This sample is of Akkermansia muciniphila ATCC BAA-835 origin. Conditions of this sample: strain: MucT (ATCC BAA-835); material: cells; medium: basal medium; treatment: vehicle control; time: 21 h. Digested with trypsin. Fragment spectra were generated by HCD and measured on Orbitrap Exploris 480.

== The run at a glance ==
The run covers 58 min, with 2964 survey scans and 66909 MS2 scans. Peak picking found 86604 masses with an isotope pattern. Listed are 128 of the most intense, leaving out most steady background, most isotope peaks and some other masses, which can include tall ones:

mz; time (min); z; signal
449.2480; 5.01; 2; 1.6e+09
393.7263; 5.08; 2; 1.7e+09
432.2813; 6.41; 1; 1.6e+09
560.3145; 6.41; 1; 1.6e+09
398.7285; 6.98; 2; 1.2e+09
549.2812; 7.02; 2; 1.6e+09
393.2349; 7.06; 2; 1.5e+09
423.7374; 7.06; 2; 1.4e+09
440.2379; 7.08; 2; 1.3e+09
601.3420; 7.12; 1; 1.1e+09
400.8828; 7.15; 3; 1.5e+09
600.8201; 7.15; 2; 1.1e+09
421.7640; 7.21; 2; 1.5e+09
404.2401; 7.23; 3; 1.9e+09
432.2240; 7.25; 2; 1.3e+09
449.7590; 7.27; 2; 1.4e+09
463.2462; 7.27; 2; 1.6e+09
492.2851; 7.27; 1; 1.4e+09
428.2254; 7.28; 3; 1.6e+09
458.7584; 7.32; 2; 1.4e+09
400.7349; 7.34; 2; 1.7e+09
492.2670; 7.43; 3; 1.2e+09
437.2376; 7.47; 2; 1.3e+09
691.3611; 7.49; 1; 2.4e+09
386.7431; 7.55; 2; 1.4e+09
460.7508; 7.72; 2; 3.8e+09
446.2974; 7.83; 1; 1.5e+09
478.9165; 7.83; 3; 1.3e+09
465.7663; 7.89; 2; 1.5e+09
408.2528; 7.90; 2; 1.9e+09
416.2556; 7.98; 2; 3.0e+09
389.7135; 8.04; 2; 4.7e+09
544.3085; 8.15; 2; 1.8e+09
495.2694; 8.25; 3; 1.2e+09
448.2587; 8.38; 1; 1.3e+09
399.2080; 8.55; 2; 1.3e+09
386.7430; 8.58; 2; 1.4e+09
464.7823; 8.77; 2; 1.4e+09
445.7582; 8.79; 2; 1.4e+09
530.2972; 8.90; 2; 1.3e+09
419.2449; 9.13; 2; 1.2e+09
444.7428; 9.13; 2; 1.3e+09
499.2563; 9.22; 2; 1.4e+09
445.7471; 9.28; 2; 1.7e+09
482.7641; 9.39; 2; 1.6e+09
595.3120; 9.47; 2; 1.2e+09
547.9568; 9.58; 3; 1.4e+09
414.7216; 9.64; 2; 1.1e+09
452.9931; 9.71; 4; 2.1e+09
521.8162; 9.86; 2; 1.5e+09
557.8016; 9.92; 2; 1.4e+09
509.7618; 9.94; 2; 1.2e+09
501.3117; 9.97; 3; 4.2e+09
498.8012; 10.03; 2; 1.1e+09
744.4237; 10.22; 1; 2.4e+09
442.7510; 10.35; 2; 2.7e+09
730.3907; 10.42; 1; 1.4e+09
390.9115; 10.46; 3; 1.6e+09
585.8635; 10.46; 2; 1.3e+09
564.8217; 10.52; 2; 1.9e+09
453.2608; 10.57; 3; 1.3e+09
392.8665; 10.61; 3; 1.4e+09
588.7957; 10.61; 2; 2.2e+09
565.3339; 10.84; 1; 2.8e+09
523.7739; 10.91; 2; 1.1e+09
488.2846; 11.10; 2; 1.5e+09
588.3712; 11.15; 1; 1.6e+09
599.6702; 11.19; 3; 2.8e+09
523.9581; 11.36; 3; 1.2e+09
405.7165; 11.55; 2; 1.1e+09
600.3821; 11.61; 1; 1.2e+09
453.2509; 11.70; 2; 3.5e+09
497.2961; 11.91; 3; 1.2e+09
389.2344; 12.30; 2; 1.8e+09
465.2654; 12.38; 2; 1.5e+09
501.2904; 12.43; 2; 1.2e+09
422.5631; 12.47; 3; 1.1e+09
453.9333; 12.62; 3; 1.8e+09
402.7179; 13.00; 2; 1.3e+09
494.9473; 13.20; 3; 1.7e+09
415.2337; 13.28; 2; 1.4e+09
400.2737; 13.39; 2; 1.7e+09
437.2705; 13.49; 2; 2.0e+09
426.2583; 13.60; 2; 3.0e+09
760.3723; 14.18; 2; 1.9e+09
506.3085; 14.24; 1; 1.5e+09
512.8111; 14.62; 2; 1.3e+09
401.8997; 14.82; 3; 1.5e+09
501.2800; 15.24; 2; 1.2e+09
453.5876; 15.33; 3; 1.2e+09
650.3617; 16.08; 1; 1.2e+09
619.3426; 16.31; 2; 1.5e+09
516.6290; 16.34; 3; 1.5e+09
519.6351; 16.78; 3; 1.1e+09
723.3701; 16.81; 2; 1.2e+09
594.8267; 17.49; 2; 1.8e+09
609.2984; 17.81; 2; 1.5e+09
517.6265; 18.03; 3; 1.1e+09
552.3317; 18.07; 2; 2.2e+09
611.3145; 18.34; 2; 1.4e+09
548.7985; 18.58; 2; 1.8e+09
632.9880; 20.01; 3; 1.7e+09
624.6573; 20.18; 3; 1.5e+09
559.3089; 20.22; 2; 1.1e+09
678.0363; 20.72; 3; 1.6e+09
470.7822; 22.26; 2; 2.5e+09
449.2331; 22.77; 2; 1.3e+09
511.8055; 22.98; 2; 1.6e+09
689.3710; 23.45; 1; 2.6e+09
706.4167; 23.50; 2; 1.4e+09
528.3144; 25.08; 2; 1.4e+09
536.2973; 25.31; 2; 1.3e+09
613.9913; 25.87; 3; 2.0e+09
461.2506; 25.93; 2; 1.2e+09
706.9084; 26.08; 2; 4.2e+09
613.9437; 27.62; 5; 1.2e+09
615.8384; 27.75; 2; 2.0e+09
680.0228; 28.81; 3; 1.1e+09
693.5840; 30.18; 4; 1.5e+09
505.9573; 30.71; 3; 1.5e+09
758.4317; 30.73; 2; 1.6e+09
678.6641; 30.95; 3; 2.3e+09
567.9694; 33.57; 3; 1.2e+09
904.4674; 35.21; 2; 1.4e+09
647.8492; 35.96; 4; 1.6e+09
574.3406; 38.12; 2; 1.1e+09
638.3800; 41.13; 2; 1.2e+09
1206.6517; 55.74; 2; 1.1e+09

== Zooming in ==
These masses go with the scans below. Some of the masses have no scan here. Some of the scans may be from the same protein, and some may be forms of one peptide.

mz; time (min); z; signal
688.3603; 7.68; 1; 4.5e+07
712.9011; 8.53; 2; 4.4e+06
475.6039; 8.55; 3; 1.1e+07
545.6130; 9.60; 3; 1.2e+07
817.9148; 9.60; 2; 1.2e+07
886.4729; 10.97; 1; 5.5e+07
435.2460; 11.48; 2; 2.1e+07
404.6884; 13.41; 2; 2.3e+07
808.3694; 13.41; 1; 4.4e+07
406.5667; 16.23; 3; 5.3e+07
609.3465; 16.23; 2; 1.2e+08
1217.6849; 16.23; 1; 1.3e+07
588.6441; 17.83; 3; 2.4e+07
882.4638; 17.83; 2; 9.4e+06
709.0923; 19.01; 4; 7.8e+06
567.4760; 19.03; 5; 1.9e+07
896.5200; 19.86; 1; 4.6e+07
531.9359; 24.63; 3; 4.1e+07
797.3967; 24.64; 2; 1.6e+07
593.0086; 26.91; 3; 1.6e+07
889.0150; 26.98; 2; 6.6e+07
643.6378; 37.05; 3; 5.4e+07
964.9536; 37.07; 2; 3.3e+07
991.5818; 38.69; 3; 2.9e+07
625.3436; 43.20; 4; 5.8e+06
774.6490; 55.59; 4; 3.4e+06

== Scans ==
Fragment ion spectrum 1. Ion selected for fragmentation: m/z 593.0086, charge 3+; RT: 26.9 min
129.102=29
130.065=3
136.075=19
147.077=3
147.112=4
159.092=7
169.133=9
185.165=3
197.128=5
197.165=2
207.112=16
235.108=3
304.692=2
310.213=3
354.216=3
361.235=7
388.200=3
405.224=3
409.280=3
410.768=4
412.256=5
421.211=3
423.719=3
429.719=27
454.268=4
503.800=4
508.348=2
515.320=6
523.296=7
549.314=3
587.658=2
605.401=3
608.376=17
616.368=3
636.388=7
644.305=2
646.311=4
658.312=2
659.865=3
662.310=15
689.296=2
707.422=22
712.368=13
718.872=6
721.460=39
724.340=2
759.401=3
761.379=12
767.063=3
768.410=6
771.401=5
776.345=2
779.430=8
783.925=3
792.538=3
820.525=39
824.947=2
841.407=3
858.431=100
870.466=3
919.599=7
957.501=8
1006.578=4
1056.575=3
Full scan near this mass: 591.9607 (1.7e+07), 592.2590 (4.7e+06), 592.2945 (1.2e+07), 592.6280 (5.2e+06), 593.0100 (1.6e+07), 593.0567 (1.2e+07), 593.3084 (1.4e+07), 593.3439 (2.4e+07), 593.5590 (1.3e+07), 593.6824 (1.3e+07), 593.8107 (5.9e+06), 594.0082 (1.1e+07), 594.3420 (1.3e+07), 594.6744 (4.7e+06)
Proposed sequence: KSPVPVLVVPVTREEQ 0.90
From: Universal stress protein (Amuc_0071, B2ULC7)
Peak annotations: 858.431 is y(7), 721.460 is b(7), 820.525 is b(8), 429.719 is y(7)++, 608.376 is b(6), 662.310 is y(5), 761.379 is y(6), 169.133 is int(PV-CO), 957.501 is y(8), 919.599 is b(9), 361.235 is b(7)++, 197.128 is int(PV), 412.256 is b(4), 410.768 is b(8)++, 1056.575 is y(9), 310.213 is int(PVL), 841.407 is y(7)-NH3, 409.280 is int(VPVL), 792.538 is a(8), 605.401 is int(PVPVLV), 147.077 is y(1), 644.305 is y(5)-H2O, 304.692 is b(6)++, 508.348 is int(PVLVV)

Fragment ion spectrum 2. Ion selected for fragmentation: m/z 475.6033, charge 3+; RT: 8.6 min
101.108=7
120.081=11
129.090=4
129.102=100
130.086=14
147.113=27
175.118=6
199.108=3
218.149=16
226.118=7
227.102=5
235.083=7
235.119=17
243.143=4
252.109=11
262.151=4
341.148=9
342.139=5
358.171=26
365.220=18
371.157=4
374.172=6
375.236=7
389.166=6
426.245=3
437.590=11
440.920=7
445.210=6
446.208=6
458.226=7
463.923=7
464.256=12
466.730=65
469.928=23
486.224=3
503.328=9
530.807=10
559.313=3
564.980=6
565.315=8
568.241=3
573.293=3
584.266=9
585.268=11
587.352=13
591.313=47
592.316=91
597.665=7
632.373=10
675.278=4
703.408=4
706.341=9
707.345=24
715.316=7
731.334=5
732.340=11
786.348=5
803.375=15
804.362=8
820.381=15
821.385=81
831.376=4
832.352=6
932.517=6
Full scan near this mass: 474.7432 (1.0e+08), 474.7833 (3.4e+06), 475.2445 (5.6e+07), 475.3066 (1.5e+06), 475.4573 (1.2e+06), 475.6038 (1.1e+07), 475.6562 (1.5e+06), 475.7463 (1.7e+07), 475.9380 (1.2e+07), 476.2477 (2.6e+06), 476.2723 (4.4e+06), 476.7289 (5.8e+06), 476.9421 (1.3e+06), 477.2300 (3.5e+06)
Proposed sequence: NHLKQTAEKLSR 0.90
From: Universal stress protein (Amuc_0071, B2ULC7)
Peak annotations: 469.928 is parent-NH3+++, 587.352 is y(10)++, 252.109 is b(2), 437.590 is y(11)+++, 632.373 is y(5), 530.807 is y(9)++, 503.328 is y(4), 235.083 is b(2)-NH3, 101.108 is Imm-K, 375.236 is y(3), 932.517 is y(8), 175.118 is y(1), 703.408 is y(6), 262.151 is y(2)
Likely interfering peptide: KNDPEFAK (2+), giving 147.113 is y(1), 218.149 is y(2), 243.143 is b(2), 358.171 is b(3), 365.220 is y(3), 584.266 is b(5), 591.313 is y(5), 706.341 is y(6), 731.334 is b(6), 820.381 is y(7)

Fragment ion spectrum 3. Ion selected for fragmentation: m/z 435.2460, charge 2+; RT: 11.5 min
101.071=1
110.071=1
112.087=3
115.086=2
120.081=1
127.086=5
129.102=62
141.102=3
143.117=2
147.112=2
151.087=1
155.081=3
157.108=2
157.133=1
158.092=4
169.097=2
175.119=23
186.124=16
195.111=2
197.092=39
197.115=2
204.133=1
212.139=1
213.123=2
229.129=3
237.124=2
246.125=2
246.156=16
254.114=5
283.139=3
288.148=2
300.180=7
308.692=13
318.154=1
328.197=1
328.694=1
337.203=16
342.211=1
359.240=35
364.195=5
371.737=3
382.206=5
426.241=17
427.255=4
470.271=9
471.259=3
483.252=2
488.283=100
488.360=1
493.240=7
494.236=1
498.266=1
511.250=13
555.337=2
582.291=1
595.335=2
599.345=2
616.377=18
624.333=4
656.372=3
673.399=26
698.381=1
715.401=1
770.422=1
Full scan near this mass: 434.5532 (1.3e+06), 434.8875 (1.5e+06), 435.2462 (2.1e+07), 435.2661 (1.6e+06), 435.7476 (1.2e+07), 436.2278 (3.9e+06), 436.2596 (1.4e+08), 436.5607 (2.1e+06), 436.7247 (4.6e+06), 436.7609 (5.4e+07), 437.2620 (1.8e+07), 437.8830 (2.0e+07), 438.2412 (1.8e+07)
Proposed sequence: VN[-17.0265]GKELAR 0.70
From: GatB/YqeY domain protein (Amuc_0067, B2ULC3), if the peptide is right
Peak annotations: 488.283 is y(4), 197.092 is b(2), 359.240 is y(3), 673.399 is y(6), 175.119 is y(1), 616.377 is y(5), 426.241 is parent-H2O++, 186.124 is int(GK), 337.203 is y(6)++, 246.156 is y(2), 511.250 is b(5), 308.692 is y(5)++, 470.271 is y(4)-H2O, 300.180 is y(5)-NH3++, 493.240 is b(5)-H2O, 364.195 is b(4)-H2O, 382.206 is b(4), 254.114 is b(3), 624.333 is b(6), 158.092 is y(1)-NH3, 471.259 is y(4)-NH3, 229.129 is y(2)-NH3, 283.139 is int(N[-17.0265]GK), 656.372 is y(6)-NH3, 112.087 is Imm-R-NH3, 169.097 is a(2), 599.345 is y(5)-NH3, 157.108 is y(1)-H2O, 328.197 is y(6)-H2O++, 328.694 is y(6)-NH3++, 342.211 is y(3)-NH3, 770.422 is y(7)

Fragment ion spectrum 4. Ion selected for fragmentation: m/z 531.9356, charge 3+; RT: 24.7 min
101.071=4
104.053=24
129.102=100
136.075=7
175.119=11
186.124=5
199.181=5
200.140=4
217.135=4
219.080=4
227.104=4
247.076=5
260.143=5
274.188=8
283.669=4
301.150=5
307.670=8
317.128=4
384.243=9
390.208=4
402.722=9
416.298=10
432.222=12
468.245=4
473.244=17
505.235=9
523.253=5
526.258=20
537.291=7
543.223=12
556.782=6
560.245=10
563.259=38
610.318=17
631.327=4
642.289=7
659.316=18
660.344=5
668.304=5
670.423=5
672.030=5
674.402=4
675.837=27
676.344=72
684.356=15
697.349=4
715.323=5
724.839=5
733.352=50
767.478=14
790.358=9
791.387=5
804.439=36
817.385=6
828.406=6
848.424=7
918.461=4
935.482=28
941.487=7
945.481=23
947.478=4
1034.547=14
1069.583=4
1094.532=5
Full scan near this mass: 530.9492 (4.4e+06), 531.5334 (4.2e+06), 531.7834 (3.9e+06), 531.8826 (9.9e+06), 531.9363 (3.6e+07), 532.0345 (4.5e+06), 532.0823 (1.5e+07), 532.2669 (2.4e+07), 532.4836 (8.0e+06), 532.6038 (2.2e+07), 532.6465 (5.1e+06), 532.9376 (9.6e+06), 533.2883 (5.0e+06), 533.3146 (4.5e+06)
Proposed sequence: KDMGQVMKLMQER 0.99
From: GatB/YqeY domain protein (Amuc_0067, B2ULC3)
Peak annotations: 676.344 is y(5), 733.352 is y(12)++, 563.259 is y(4), 804.439 is y(6), 935.482 is y(7), 675.837 is y(11)++, 104.053 is Imm-M, 526.258 is parent-NH3+++, 659.316 is b(6), 610.318 is y(10)++, 1034.547 is y(8), 543.223 is b(5)-NH3, 432.222 is y(3), 175.119 is y(1), 560.245 is b(5), 790.358 is b(7), 402.722 is y(6)++, 642.289 is b(6)-NH3, 260.143 is int(MK), 724.839 is y(12)-NH3++, 247.076 is int(DM), 317.128 is int(MGQ), 468.245 is y(7)++, 227.104 is b(2)-NH3, 219.080 is int(DM-CO), 631.327 is a(6), 918.461 is b(8), 101.071 is Imm-Q

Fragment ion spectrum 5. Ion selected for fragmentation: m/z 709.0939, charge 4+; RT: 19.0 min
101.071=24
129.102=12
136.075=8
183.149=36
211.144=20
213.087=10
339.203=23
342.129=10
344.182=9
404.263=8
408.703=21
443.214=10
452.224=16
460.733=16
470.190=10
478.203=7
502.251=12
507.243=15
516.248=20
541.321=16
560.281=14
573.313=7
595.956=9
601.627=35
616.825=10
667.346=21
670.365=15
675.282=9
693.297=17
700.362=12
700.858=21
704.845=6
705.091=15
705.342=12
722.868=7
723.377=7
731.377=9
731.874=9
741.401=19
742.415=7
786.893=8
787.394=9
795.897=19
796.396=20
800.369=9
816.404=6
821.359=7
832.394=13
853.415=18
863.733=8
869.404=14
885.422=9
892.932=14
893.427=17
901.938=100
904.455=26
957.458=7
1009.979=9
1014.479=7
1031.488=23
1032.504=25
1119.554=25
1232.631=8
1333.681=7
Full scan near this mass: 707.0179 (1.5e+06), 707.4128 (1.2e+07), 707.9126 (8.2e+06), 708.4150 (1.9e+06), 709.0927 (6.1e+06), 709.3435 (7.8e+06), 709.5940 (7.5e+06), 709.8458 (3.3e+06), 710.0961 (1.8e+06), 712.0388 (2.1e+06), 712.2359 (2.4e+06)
Proposed sequence: PLQPHNESQPDEQTLSQYAEHTRK 0.99
From: RNA polymerase, sigma-24 subunit, ECF subfamily (Amuc_1517, B2ULF1)
Peak annotations: 901.938 is y(15)++, 183.149 is a(2), 601.627 is y(15)+++, 904.455 is y(7), 1119.554 is y(9), 101.071 is Imm-Q, 339.203 is b(3), 1031.488 is b(9), 667.346 is y(11)++, 408.703 is b(7)++, 796.396 is y(13)++ 13C, 516.248 is b(9)++, 211.144 is b(2), 741.401 is y(6), 795.897 is y(13)++, 853.415 is y(14)++, 893.427 is y(15)-NH3++, 693.297 is int(PHNESQ), 541.321 is y(4), 452.224 is b(8)++, 670.365 is y(5), 507.243 is b(9)-H2O++, 560.281 is y(9)++, 892.932 is y(15)-H2O++, 832.394 is y(21)+++, 129.102 is y(1)-H2O, 213.087 is int(PD), 342.129 is int(PDE), 470.190 is int(QPDE), 616.825 is y(10)++, 443.214 is b(8)-H2O++, 885.422 is b(8)-H2O, 731.874 is y(12)++ 13C, 787.394 is y(13)-H2O++ 13C, 344.182 is b(6)++, 731.377 is y(12)++, 786.893 is y(13)-H2O++, 136.075 is Imm-Y, 404.263 is y(3), 1232.631 is y(10), 957.458 is y(16)-NH3++, 1333.681 is y(11), 478.203 is int(PHNE), 723.377 is y(12)-NH3++ 13C, 573.313 is b(5), 722.868 is y(12)-NH3++, 816.404 is b(7)

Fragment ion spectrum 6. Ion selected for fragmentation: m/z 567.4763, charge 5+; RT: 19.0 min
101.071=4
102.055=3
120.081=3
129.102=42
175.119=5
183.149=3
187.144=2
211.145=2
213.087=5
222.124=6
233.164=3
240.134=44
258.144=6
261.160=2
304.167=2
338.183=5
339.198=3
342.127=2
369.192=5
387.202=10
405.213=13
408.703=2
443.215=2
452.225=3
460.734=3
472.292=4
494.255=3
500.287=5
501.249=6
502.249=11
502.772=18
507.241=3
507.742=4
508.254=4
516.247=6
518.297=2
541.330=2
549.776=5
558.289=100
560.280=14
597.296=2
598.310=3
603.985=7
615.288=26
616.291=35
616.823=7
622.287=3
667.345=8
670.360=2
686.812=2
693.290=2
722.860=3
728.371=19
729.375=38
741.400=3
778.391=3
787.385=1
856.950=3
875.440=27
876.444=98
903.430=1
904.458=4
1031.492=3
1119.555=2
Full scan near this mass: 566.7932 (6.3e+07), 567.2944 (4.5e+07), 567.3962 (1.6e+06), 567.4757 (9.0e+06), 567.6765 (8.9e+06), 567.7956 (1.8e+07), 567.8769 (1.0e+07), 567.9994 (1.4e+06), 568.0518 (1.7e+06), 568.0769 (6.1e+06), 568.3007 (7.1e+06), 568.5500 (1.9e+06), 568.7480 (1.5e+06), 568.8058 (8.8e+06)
Same neutral mass as scan 5, at another charge and at about the same time. The peaks in common include scan 5's b(9)++, y(5), y(6), y(7), y(9), y(9)++, y(10)++ and y(11)++.
Proposed sequence: PLQPHNESQPDEQTLSQYAEHTRK 0.90
From: RNA polymerase, sigma-24 subunit, ECF subfamily (Amuc_1517, B2ULF1)
Peak annotations: 129.102 is y(1)-H2O, 875.440 is a(8), 560.280 is y(9)++, 667.345 is y(11)++, 616.823 is y(10)++, 516.247 is b(9)++, 101.071 is Imm-Q, 508.254 is y(8)-NH3++, 507.742 is b(9)-NH3++, 904.458 is y(7), 339.198 is b(3), 507.241 is b(9)-H2O++, 183.149 is a(2), 741.400 is y(6), 622.287 is b(11)++, 452.225 is b(8)++, 1031.492 is b(9), 102.055 is Imm-E, 722.860 is y(12)-NH3++, 686.812 is b(12)++, 670.360 is y(5), 408.703 is b(7)++, 443.215 is b(8)-H2O++, 1119.555 is y(9), 211.145 is b(2), 903.430 is b(8), 787.385 is y(13)-NH3++

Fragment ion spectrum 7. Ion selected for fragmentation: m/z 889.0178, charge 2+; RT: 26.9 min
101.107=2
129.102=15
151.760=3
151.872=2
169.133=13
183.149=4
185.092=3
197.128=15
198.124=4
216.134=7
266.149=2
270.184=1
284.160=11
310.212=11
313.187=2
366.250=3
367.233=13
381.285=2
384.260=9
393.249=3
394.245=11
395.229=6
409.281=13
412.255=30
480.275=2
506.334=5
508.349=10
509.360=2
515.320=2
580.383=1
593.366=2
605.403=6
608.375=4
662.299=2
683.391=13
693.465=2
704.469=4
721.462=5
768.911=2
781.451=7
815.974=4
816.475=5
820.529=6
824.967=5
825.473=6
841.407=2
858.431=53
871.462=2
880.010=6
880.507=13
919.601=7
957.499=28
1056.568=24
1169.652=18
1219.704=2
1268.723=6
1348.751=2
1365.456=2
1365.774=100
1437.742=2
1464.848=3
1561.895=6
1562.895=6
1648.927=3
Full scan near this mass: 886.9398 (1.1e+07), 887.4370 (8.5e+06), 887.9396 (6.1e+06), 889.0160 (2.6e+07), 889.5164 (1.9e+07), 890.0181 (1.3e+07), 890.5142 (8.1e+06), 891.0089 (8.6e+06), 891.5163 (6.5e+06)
The same neutral mass as scan 1, in a different charge state and at about the same time. Recurring here: that scan's b(4), b(6), b(7), b(8), b(9), y(7), y(8) and y(9).
Proposed sequence: KSPVPVLVVPVTREEQ 0.99
From: Universal stress protein (Amuc_0071, B2ULC7)
Peak annotations: 1365.774 is y(12), 858.431 is y(7), 412.255 is b(4), 957.499 is y(8), 1056.568 is y(9), 1169.652 is y(10), 197.128 is int(PV), 169.133 is int(PV-CO), 409.281 is int(VPVL), 880.507 is parent-NH3++, 683.391 is y(12)++, 394.245 is b(4)-H2O, 284.160 is int(SPV), 310.212 is int(PVL), 508.349 is int(PVLVV), 384.260 is a(4), 919.601 is b(9), 781.451 is y(14)++, 216.134 is b(2), 880.010 is parent-H2O++, 395.229 is b(4)-NH3, 825.473 is y(15)++ 13C, 1562.895 is y(14) 13C, 820.529 is b(8), 1268.723 is y(11), 1561.895 is y(14), 605.403 is int(PVPVLV), 721.462 is b(7), 824.967 is y(15)++, 816.475 is b(15)++ 13C, 506.334 is int(PVPVL), 608.375 is b(6), 198.124 is b(2)-H2O, 815.974 is b(15)++, 393.249 is int(PVPV), 185.092 is int(SP), 1464.848 is y(13), 1648.927 is y(15), 841.407 is y(7)-NH3, 1348.751 is y(12)-NH3, 313.187 is b(3), 266.149 is int(SPV-H2O), 693.465 is a(7), 101.107 is a(1), 580.383 is a(6)

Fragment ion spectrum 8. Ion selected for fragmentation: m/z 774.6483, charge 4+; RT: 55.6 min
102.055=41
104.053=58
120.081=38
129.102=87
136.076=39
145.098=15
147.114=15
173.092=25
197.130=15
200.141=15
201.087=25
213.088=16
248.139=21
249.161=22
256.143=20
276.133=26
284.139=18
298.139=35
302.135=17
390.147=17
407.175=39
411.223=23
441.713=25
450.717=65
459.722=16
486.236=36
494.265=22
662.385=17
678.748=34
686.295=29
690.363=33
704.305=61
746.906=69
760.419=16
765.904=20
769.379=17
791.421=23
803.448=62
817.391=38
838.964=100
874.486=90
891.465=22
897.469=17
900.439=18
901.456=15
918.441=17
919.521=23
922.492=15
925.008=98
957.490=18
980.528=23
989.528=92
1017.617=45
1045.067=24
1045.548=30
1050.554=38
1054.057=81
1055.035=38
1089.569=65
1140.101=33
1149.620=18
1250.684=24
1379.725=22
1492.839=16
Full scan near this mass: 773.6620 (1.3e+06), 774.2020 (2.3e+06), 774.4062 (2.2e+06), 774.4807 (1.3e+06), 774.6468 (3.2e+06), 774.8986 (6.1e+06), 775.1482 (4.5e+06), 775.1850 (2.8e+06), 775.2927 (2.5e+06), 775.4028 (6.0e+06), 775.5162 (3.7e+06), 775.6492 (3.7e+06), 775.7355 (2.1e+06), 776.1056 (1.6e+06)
Proposed sequence: QFMPAELTAEETAAILETVMKETGASAKK 0.99
From: GatB/YqeY domain protein (Amuc_0067, B2ULC3)
Peak annotations: 838.964 is y(16)++, 925.008 is y(18)++, 989.528 is y(19)++, 874.486 is y(17)++, 129.102 is y(1)-H2O, 1054.057 is y(20)++, 746.906 is y(14)++, 1089.569 is y(21)++, 803.448 is y(15)++, 704.305 is b(6), 104.053 is Imm-M, 102.055 is Imm-E, 407.175 is b(3), 120.081 is Imm-F, 817.391 is b(7), 1050.554 is y(10), 298.139 is int(PAE), 1140.101 is y(22)++, 690.363 is y(13)++, 1045.548 is y(20)-NH3++, 686.295 is b(6)-H2O, 276.133 is b(2), 173.092 is int(TA), 201.087 is int(AE), 1250.684 is y(12), 411.223 is int(PAEL), 919.521 is y(9), 791.421 is y(8), 980.528 is y(19)-H2O++, 1379.725 is y(13), 248.139 is a(2), 900.439 is b(8)-H2O, 1149.620 is y(11), 302.135 is int(TAE), 390.147 is b(3)-NH3, 918.441 is b(8), 662.385 is y(7), 200.141 is int(AK), 145.098 is y(4)+++, 147.114 is y(1)

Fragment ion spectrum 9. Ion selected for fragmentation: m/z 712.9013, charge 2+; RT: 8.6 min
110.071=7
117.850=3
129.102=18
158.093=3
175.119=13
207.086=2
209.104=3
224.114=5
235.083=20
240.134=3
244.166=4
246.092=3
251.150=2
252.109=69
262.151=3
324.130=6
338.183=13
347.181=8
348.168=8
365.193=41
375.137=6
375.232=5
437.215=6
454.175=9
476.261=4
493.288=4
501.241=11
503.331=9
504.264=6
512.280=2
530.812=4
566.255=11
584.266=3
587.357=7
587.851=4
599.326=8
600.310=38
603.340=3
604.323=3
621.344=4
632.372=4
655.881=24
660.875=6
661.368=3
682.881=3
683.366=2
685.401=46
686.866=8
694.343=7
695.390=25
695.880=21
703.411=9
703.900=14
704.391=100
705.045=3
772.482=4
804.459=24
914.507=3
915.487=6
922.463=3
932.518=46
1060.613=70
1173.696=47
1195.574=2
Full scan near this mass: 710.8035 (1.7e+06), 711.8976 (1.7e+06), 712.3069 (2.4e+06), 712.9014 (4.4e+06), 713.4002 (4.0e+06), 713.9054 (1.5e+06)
Same neutral mass as scan 2, in a different charge state and at about the same time. Recurring here: that scan's y(2), y(3), y(4), y(5), y(6), y(8), y(9)++ and y(10)++.
Proposed sequence: NHLKQTAEKLSR 0.99
From: Universal stress protein (Amuc_0071, B2ULC7)
Peak annotations: 704.391 is parent-NH3++, 1060.613 is y(9), 252.109 is b(2), 1173.696 is y(10), 685.401 is y(6)-H2O, 932.518 is y(8), 365.193 is b(3), 804.459 is y(7), 655.881 is y(11)++, 235.083 is b(2)-NH3, 703.900 is parent-H2O++, 175.119 is y(1), 703.411 is y(6), 503.331 is y(4), 348.168 is b(3)-NH3, 347.181 is b(3)-H2O, 110.071 is Imm-H, 587.357 is y(10)++, 915.487 is y(8)-NH3, 224.114 is a(2), 375.232 is y(3), 493.288 is b(4), 621.344 is b(5), 476.261 is b(4)-NH3, 632.372 is y(5), 530.812 is y(9)++, 604.323 is b(5)-NH3, 603.340 is b(5)-H2O, 914.507 is y(8)-H2O, 262.151 is y(2), 158.093 is y(1)-NH3, 251.150 is int(HL)

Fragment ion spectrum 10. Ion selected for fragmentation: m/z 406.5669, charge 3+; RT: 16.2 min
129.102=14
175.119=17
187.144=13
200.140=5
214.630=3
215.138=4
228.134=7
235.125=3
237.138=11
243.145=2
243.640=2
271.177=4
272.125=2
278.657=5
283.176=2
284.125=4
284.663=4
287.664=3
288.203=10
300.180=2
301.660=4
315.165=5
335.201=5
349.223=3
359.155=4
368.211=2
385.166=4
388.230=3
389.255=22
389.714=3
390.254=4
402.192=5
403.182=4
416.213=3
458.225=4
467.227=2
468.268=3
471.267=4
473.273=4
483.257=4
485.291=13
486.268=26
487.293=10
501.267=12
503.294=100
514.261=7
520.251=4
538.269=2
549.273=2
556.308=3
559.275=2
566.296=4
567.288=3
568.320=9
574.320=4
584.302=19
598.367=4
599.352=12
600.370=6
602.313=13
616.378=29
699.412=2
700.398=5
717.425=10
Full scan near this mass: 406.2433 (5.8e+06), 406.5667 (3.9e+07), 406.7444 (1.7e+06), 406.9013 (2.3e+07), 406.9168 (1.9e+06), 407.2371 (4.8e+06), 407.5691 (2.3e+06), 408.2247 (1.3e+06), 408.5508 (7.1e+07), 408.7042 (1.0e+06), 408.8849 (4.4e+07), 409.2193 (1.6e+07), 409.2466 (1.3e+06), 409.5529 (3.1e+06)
Proposed sequence: AKDSVTLNTLR 0.99
From: GatB/YqeY domain protein (Amuc_0067, B2ULC3)
Peak annotations: 503.294 is y(4), 616.378 is y(5), 486.268 is y(4)-NH3, 584.302 is b(6)-H2O, 175.119 is y(1), 187.144 is int(TL-CO), 602.313 is b(6), 599.352 is y(5)-NH3, 501.267 is b(5), 717.425 is y(6), 288.203 is y(2), 228.134 is int(LN), 200.140 is b(2), 700.398 is y(6)-NH3, 315.165 is b(3), 215.138 is int(TL), 598.367 is y(5)-H2O, 574.320 is a(6), 473.273 is a(5), 271.177 is y(2)-NH3, 301.660 is b(6)++, 403.182 is int(DSVT), 483.257 is b(5)-H2O, 243.145 is y(4)-H2O++, 699.412 is y(6)-H2O, 243.640 is y(4)-NH3++, 300.180 is y(5)-NH3++

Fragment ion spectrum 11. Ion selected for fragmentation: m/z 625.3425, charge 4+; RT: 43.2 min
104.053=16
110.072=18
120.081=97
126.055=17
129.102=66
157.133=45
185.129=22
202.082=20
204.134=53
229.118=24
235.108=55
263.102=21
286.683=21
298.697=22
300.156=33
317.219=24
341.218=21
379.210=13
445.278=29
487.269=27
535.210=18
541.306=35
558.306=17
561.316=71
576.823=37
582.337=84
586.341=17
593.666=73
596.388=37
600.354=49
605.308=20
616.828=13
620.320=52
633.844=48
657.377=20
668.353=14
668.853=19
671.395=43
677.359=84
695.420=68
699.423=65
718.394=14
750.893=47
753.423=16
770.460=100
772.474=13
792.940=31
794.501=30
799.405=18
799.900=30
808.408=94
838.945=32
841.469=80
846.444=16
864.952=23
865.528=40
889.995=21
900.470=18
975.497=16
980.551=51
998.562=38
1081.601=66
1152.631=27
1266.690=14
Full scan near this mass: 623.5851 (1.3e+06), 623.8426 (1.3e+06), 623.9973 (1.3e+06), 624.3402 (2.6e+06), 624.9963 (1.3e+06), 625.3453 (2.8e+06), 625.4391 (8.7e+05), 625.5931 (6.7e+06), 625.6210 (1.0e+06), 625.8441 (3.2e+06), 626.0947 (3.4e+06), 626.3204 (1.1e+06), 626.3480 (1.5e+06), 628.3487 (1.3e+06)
Proposed sequence: MKNILVAIDFSNATDAVIHQIGK 0.99
From: Universal stress protein (Amuc_0071, B2ULC7)
Peak annotations: 770.460 is b(7), 120.081 is Imm-F, 808.408 is y(15)++, 677.359 is y(13)++, 582.337 is y(5), 695.420 is y(6), 1081.601 is y(10), 129.102 is y(1)-H2O, 699.423 is b(6), 235.108 is int(FS), 204.134 is y(2), 980.551 is y(9), 600.354 is b(5), 633.844 is y(12)++, 750.893 is y(14)++, 157.133 is int(AI-CO), 865.528 is y(8), 998.562 is b(9), 576.823 is y(11)++, 541.306 is y(10)++, 300.156 is int(AID), 799.900 is y(15)-NH3++, 445.278 is y(4), 487.269 is b(4), 1152.631 is y(11), 229.118 is int(ID), 317.219 is y(3), 864.952 is y(16)++, 185.129 is int(AI), 263.102 is int(DF), 341.218 is int(NIL), 202.082 is int(SN), 668.853 is y(13)-NH3++, 900.470 is y(17)++, 110.072 is Imm-H, 799.405 is y(15)-H2O++, 104.053 is Imm-M, 668.353 is y(13)-H2O++, 1266.690 is y(12), 379.210 is int(IHQ)

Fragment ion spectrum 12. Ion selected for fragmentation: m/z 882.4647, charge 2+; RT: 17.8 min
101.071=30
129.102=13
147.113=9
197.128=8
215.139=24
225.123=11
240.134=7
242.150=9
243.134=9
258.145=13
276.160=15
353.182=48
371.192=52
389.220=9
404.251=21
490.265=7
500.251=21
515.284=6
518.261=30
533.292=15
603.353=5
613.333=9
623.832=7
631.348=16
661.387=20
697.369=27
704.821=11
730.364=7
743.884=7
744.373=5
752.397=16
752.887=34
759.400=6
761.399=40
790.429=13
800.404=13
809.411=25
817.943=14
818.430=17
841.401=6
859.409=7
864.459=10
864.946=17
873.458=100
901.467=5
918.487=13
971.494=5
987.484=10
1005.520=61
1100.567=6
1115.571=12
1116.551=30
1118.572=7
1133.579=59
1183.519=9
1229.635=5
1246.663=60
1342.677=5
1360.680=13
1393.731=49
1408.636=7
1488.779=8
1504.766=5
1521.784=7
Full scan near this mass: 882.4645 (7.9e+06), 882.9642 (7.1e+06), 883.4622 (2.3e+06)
Proposed sequence: ELQFLQSQEKEKEK 0.99
From: RNA polymerase, sigma-24 subunit, ECF subfamily (Amuc_1517, B2ULF1)
Peak annotations: 873.458 is parent-H2O++, 1005.520 is y(8), 1246.663 is y(10), 1133.579 is y(9), 371.192 is b(3), 1393.731 is y(11), 353.182 is b(3)-H2O, 761.399 is y(12)++, 752.887 is y(12)-NH3++, 518.261 is b(4), 1116.551 is y(9)-NH3, 101.071 is Imm-Q, 697.369 is y(11)++, 809.411 is b(13)++, 215.139 is a(2), 500.251 is b(4)-H2O, 404.251 is y(3), 661.387 is y(5), 752.397 is y(12)-H2O++, 631.348 is b(5), 533.292 is y(4), 817.943 is y(13)++, 129.102 is y(1)-H2O, 790.429 is y(6), 1360.680 is b(11), 918.487 is y(7), 258.145 is y(2)-H2O, 800.404 is b(13)-H2O++, 1115.571 is y(9)-H2O, 225.123 is b(2)-H2O, 242.150 is int(LQ), 243.134 is b(2), 389.220 is int(LQF), 147.113 is y(1), 613.333 is b(5)-H2O, 1488.779 is b(12), 623.832 is y(10)++, 490.265 is a(4), 1521.784 is y(12), 759.400 is b(6), 515.284 is y(4)-H2O, 603.353 is a(5), 901.467 is y(7)-NH3, 1504.766 is y(12)-NH3, 1229.635 is y(10)-NH3

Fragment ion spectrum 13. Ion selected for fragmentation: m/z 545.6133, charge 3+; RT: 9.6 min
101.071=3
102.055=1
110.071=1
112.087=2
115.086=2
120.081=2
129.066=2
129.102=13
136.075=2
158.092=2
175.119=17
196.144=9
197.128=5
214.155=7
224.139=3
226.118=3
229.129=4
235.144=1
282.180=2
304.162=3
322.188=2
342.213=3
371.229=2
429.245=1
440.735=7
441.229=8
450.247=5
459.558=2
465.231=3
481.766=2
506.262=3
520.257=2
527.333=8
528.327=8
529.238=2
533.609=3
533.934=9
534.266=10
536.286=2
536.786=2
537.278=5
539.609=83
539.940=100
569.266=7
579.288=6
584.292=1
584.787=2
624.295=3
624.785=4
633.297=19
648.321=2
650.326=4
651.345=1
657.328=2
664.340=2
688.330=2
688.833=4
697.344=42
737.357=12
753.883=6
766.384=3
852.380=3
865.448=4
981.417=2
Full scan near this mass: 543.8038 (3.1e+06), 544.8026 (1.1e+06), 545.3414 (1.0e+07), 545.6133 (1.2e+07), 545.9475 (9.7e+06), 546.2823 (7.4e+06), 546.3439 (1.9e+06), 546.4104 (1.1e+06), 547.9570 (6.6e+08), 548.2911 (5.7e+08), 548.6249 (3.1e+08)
Proposed sequence: QIKQREDSAEQFR 0.99
From: GatB/YqeY domain protein (Amuc_0067, B2ULC3)
Peak annotations: 539.940 is parent-NH3+++, 539.609 is parent-H2O+++, 697.344 is y(11)++, 633.297 is y(10)++, 175.119 is y(1), 737.357 is y(6), 441.229 is b(7)-NH3++, 214.155 is a(2), 440.735 is b(7)-H2O++, 569.266 is y(9)++, 579.288 is y(4), 753.883 is y(12)++, 450.247 is y(3), 624.785 is y(10)-NH3++, 650.326 is y(5), 688.833 is y(11)-NH3++, 465.231 is y(11)+++, 624.295 is y(10)-H2O++, 224.139 is b(2)-H2O, 101.071 is a(1), 852.380 is y(7), 158.092 is y(1)-NH3, 584.787 is b(10)-NH3++, 657.328 is b(11)++, 322.188 is y(2), 120.081 is Imm-F, 688.330 is y(11)-H2O++, 648.321 is b(11)-H2O++, 112.087 is Imm-R-NH3, 529.238 is int(QRED), 981.417 is y(8), 520.257 is b(9)-NH3++, 102.055 is Imm-E, 584.292 is b(10)-H2O++

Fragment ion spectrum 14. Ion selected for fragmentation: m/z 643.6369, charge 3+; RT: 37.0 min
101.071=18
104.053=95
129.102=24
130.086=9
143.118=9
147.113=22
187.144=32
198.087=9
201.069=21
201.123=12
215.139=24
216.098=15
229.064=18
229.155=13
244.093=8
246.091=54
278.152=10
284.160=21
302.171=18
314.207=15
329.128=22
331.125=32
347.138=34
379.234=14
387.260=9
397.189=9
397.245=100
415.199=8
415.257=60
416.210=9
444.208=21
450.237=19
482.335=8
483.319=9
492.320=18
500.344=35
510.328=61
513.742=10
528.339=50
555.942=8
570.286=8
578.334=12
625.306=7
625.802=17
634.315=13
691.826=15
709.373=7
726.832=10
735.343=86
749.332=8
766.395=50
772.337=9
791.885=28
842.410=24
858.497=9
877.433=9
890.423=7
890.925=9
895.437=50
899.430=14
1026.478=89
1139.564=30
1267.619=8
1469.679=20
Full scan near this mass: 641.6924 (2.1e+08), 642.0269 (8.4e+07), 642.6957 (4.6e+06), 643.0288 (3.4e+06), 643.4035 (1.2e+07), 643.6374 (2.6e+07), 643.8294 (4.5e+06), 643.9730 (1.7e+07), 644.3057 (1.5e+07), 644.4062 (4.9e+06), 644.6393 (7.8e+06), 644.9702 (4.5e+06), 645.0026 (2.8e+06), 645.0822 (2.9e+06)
Proposed sequence: MNTISDQIMEGMKTAMK 0.99
From: GatB/YqeY domain protein (Amuc_0067, B2ULC3)
Peak annotations: 104.053 is Imm-M, 1026.478 is y(9), 735.343 is y(13)++, 246.091 is b(2), 895.437 is y(8), 766.395 is y(7), 347.138 is b(3), 331.125 is int(SDQ), 187.144 is int(TI-CO), 1139.564 is y(10), 791.885 is y(14)++, 129.102 is y(1)-H2O, 842.410 is y(15)++, 215.139 is int(TI), 329.128 is b(3)-H2O, 147.113 is y(1), 284.160 is int(TIS-H2O), 444.208 is int(ISDQ), 1469.679 is y(13), 450.237 is y(4), 302.171 is int(TIS), 229.064 is b(2)-NH3, 101.071 is Imm-Q, 625.802 is y(11)-NH3++, 216.098 is int(NT), 691.826 is y(12)++, 899.430 is y(16)++, 634.315 is y(11)++, 578.334 is y(5), 201.123 is int(IS), 278.152 is y(2), 513.742 is y(9)++, 726.832 is y(13)-NH3++, 198.087 is int(NT-H2O), 890.925 is y(16)-NH3++, 877.433 is y(8)-H2O, 130.086 is y(1)-NH3, 244.093 is int(DQ), 570.286 is y(10)++, 1267.619 is y(11), 709.373 is y(6), 625.306 is y(11)-H2O++, 890.423 is y(16)-H2O++

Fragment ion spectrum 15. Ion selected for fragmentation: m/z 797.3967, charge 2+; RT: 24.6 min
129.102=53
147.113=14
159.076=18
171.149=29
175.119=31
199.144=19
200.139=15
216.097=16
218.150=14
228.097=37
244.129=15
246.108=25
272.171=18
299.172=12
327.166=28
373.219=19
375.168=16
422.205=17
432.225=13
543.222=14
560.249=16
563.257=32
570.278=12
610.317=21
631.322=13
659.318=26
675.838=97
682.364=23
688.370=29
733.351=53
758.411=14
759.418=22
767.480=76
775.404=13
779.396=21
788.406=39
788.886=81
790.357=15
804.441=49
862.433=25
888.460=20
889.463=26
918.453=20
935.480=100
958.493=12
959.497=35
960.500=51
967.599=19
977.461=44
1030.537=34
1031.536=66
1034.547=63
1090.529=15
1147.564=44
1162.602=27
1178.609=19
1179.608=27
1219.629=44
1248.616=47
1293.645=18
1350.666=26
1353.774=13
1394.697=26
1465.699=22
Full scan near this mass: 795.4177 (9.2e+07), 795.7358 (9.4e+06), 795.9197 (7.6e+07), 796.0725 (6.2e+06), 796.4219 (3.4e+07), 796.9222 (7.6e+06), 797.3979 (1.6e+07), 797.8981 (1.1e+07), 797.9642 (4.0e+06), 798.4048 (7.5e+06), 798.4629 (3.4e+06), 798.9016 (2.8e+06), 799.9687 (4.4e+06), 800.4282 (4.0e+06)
Same neutral mass as scan 4, in a different charge state and at about the same time. Recurring here: scan 4's y(1), y(4), y(6), y(7), y(8), y(10)++, y(11)++ and y(12)++.
Proposed sequence: KDMGQVMKLMQER 0.99
From: GatB/YqeY domain protein (Amuc_0067, B2ULC3)
Peak annotations: 935.480 is y(7), 675.838 is y(11)++, 788.886 is parent-NH3++, 1031.536 is b(9), 1034.547 is y(8), 733.351 is y(12)++, 804.441 is y(6), 1219.629 is y(10), 563.257 is y(4), 175.119 is y(1), 1162.602 is y(9), 659.318 is b(6), 1350.666 is y(11), 1465.699 is y(12), 610.317 is y(10)++, 918.453 is b(8), 375.168 is b(3), 560.249 is b(5), 790.357 is b(7), 244.129 is b(2), 543.222 is b(5)-NH3, 631.322 is a(6)

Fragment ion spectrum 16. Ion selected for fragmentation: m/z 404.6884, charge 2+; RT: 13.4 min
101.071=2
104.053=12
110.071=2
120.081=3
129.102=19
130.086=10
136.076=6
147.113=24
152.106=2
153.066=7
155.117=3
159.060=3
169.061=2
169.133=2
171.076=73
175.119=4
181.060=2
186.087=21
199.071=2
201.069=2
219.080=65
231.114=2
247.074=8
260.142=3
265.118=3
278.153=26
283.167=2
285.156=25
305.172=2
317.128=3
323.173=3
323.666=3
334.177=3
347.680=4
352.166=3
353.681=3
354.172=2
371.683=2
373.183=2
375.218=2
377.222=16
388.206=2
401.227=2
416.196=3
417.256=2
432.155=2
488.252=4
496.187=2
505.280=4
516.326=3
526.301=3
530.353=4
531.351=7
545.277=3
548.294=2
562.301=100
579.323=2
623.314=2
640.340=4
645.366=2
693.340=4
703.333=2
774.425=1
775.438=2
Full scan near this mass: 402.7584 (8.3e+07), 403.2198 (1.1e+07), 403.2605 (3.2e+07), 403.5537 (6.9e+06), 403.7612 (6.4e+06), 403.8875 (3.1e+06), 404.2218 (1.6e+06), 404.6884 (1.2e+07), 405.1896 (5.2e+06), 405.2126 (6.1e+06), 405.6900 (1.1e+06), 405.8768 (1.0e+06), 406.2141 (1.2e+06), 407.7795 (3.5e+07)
Proposed sequence: DMGQVMK 0.99
From: GatB/YqeY domain protein (Amuc_0067, B2ULC3)
Peak annotations: 562.301 is y(5), 219.080 is a(2), 278.153 is y(2), 285.156 is int(GQV), 147.113 is y(1), 186.087 is int(GQ), 129.102 is y(1)-H2O, 377.222 is y(3), 104.053 is Imm-M, 130.086 is y(1)-NH3, 247.074 is b(2), 693.340 is y(6), 505.280 is y(4), 488.252 is y(4)-NH3, 416.196 is int(MGQV), 545.277 is y(5)-NH3, 260.142 is y(2)-H2O, 317.128 is int(MGQ), 101.071 is Imm-Q, 432.155 is b(4)

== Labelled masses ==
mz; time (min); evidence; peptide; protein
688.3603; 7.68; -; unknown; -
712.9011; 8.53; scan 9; NHLKQTAEKLSR; Universal stress protein (B2ULC7)
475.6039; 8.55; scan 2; NHLKQTAEKLSR; Universal stress protein (B2ULC7)
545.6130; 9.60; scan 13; QIKQREDSAEQFR; GatB/YqeY domain protein (B2ULC3)
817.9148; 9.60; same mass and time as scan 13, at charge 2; QIKQREDSAEQFR; GatB/YqeY domain protein (B2ULC3)
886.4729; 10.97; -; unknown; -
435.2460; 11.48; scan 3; VN[-17.0265]GKELAR (uncertain); GatB/YqeY domain protein (B2ULC3), if the peptide is right
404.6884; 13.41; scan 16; DMGQVMK; GatB/YqeY domain protein (B2ULC3)
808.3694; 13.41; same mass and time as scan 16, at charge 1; DMGQVMK; GatB/YqeY domain protein (B2ULC3)
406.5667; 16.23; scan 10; AKDSVTLNTLR; GatB/YqeY domain protein (B2ULC3)
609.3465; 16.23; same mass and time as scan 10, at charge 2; AKDSVTLNTLR; GatB/YqeY domain protein (B2ULC3)
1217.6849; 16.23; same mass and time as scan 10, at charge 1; AKDSVTLNTLR; GatB/YqeY domain protein (B2ULC3)
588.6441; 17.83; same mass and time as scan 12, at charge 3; ELQFLQSQEKEKEK; RNA polymerase, sigma-24 subunit, ECF subfamily (B2ULF1)
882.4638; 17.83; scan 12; ELQFLQSQEKEKEK; RNA polymerase, sigma-24 subunit, ECF subfamily (B2ULF1)
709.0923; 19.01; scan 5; PLQPHNESQPDEQTLSQYAEHTRK; RNA polymerase, sigma-24 subunit, ECF subfamily (B2ULF1)
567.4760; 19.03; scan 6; PLQPHNESQPDEQTLSQYAEHTRK; RNA polymerase, sigma-24 subunit, ECF subfamily (B2ULF1)
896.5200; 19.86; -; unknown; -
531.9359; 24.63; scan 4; KDMGQVMKLMQER; GatB/YqeY domain protein (B2ULC3)
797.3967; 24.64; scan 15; KDMGQVMKLMQER; GatB/YqeY domain protein (B2ULC3)
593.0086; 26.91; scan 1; KSPVPVLVVPVTREEQ; Universal stress protein (B2ULC7)
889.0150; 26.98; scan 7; KSPVPVLVVPVTREEQ; Universal stress protein (B2ULC7)
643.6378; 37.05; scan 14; MNTISDQIMEGMKTAMK; GatB/YqeY domain protein (B2ULC3)
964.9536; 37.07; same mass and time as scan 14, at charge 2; MNTISDQIMEGMKTAMK; GatB/YqeY domain protein (B2ULC3)
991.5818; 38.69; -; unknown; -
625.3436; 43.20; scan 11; MKNILVAIDFSNATDAVIHQIGK; Universal stress protein (B2ULC7)
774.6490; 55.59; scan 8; QFMPAELTAEETAAILETVMKETGASAKK; GatB/YqeY domain protein (B2ULC3)

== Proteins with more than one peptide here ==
- Scans 1, 2, 7, 9 and 11: 3 peptides of Universal stress protein (Amuc_0071, B2ULC7). These scans cover residues 1-23, 73-84 and 141-156 of its 156 residues.
- Scans 4, 8, 10, 13, 14, 15 and 16: 6 peptides of GatB/YqeY domain protein (Amuc_0067, B2ULC3). These scans cover residues 8-35, 67-79 and 99-139 of its 158 residues. Scan 3 may belong here too.
- Scans 5, 6 and 12: 2 peptides of RNA polymerase, sigma-24 subunit, ECF subfamily (Amuc_1517, B2ULF1). These scans cover residues 5-28 and 215-228 of its 228 residues.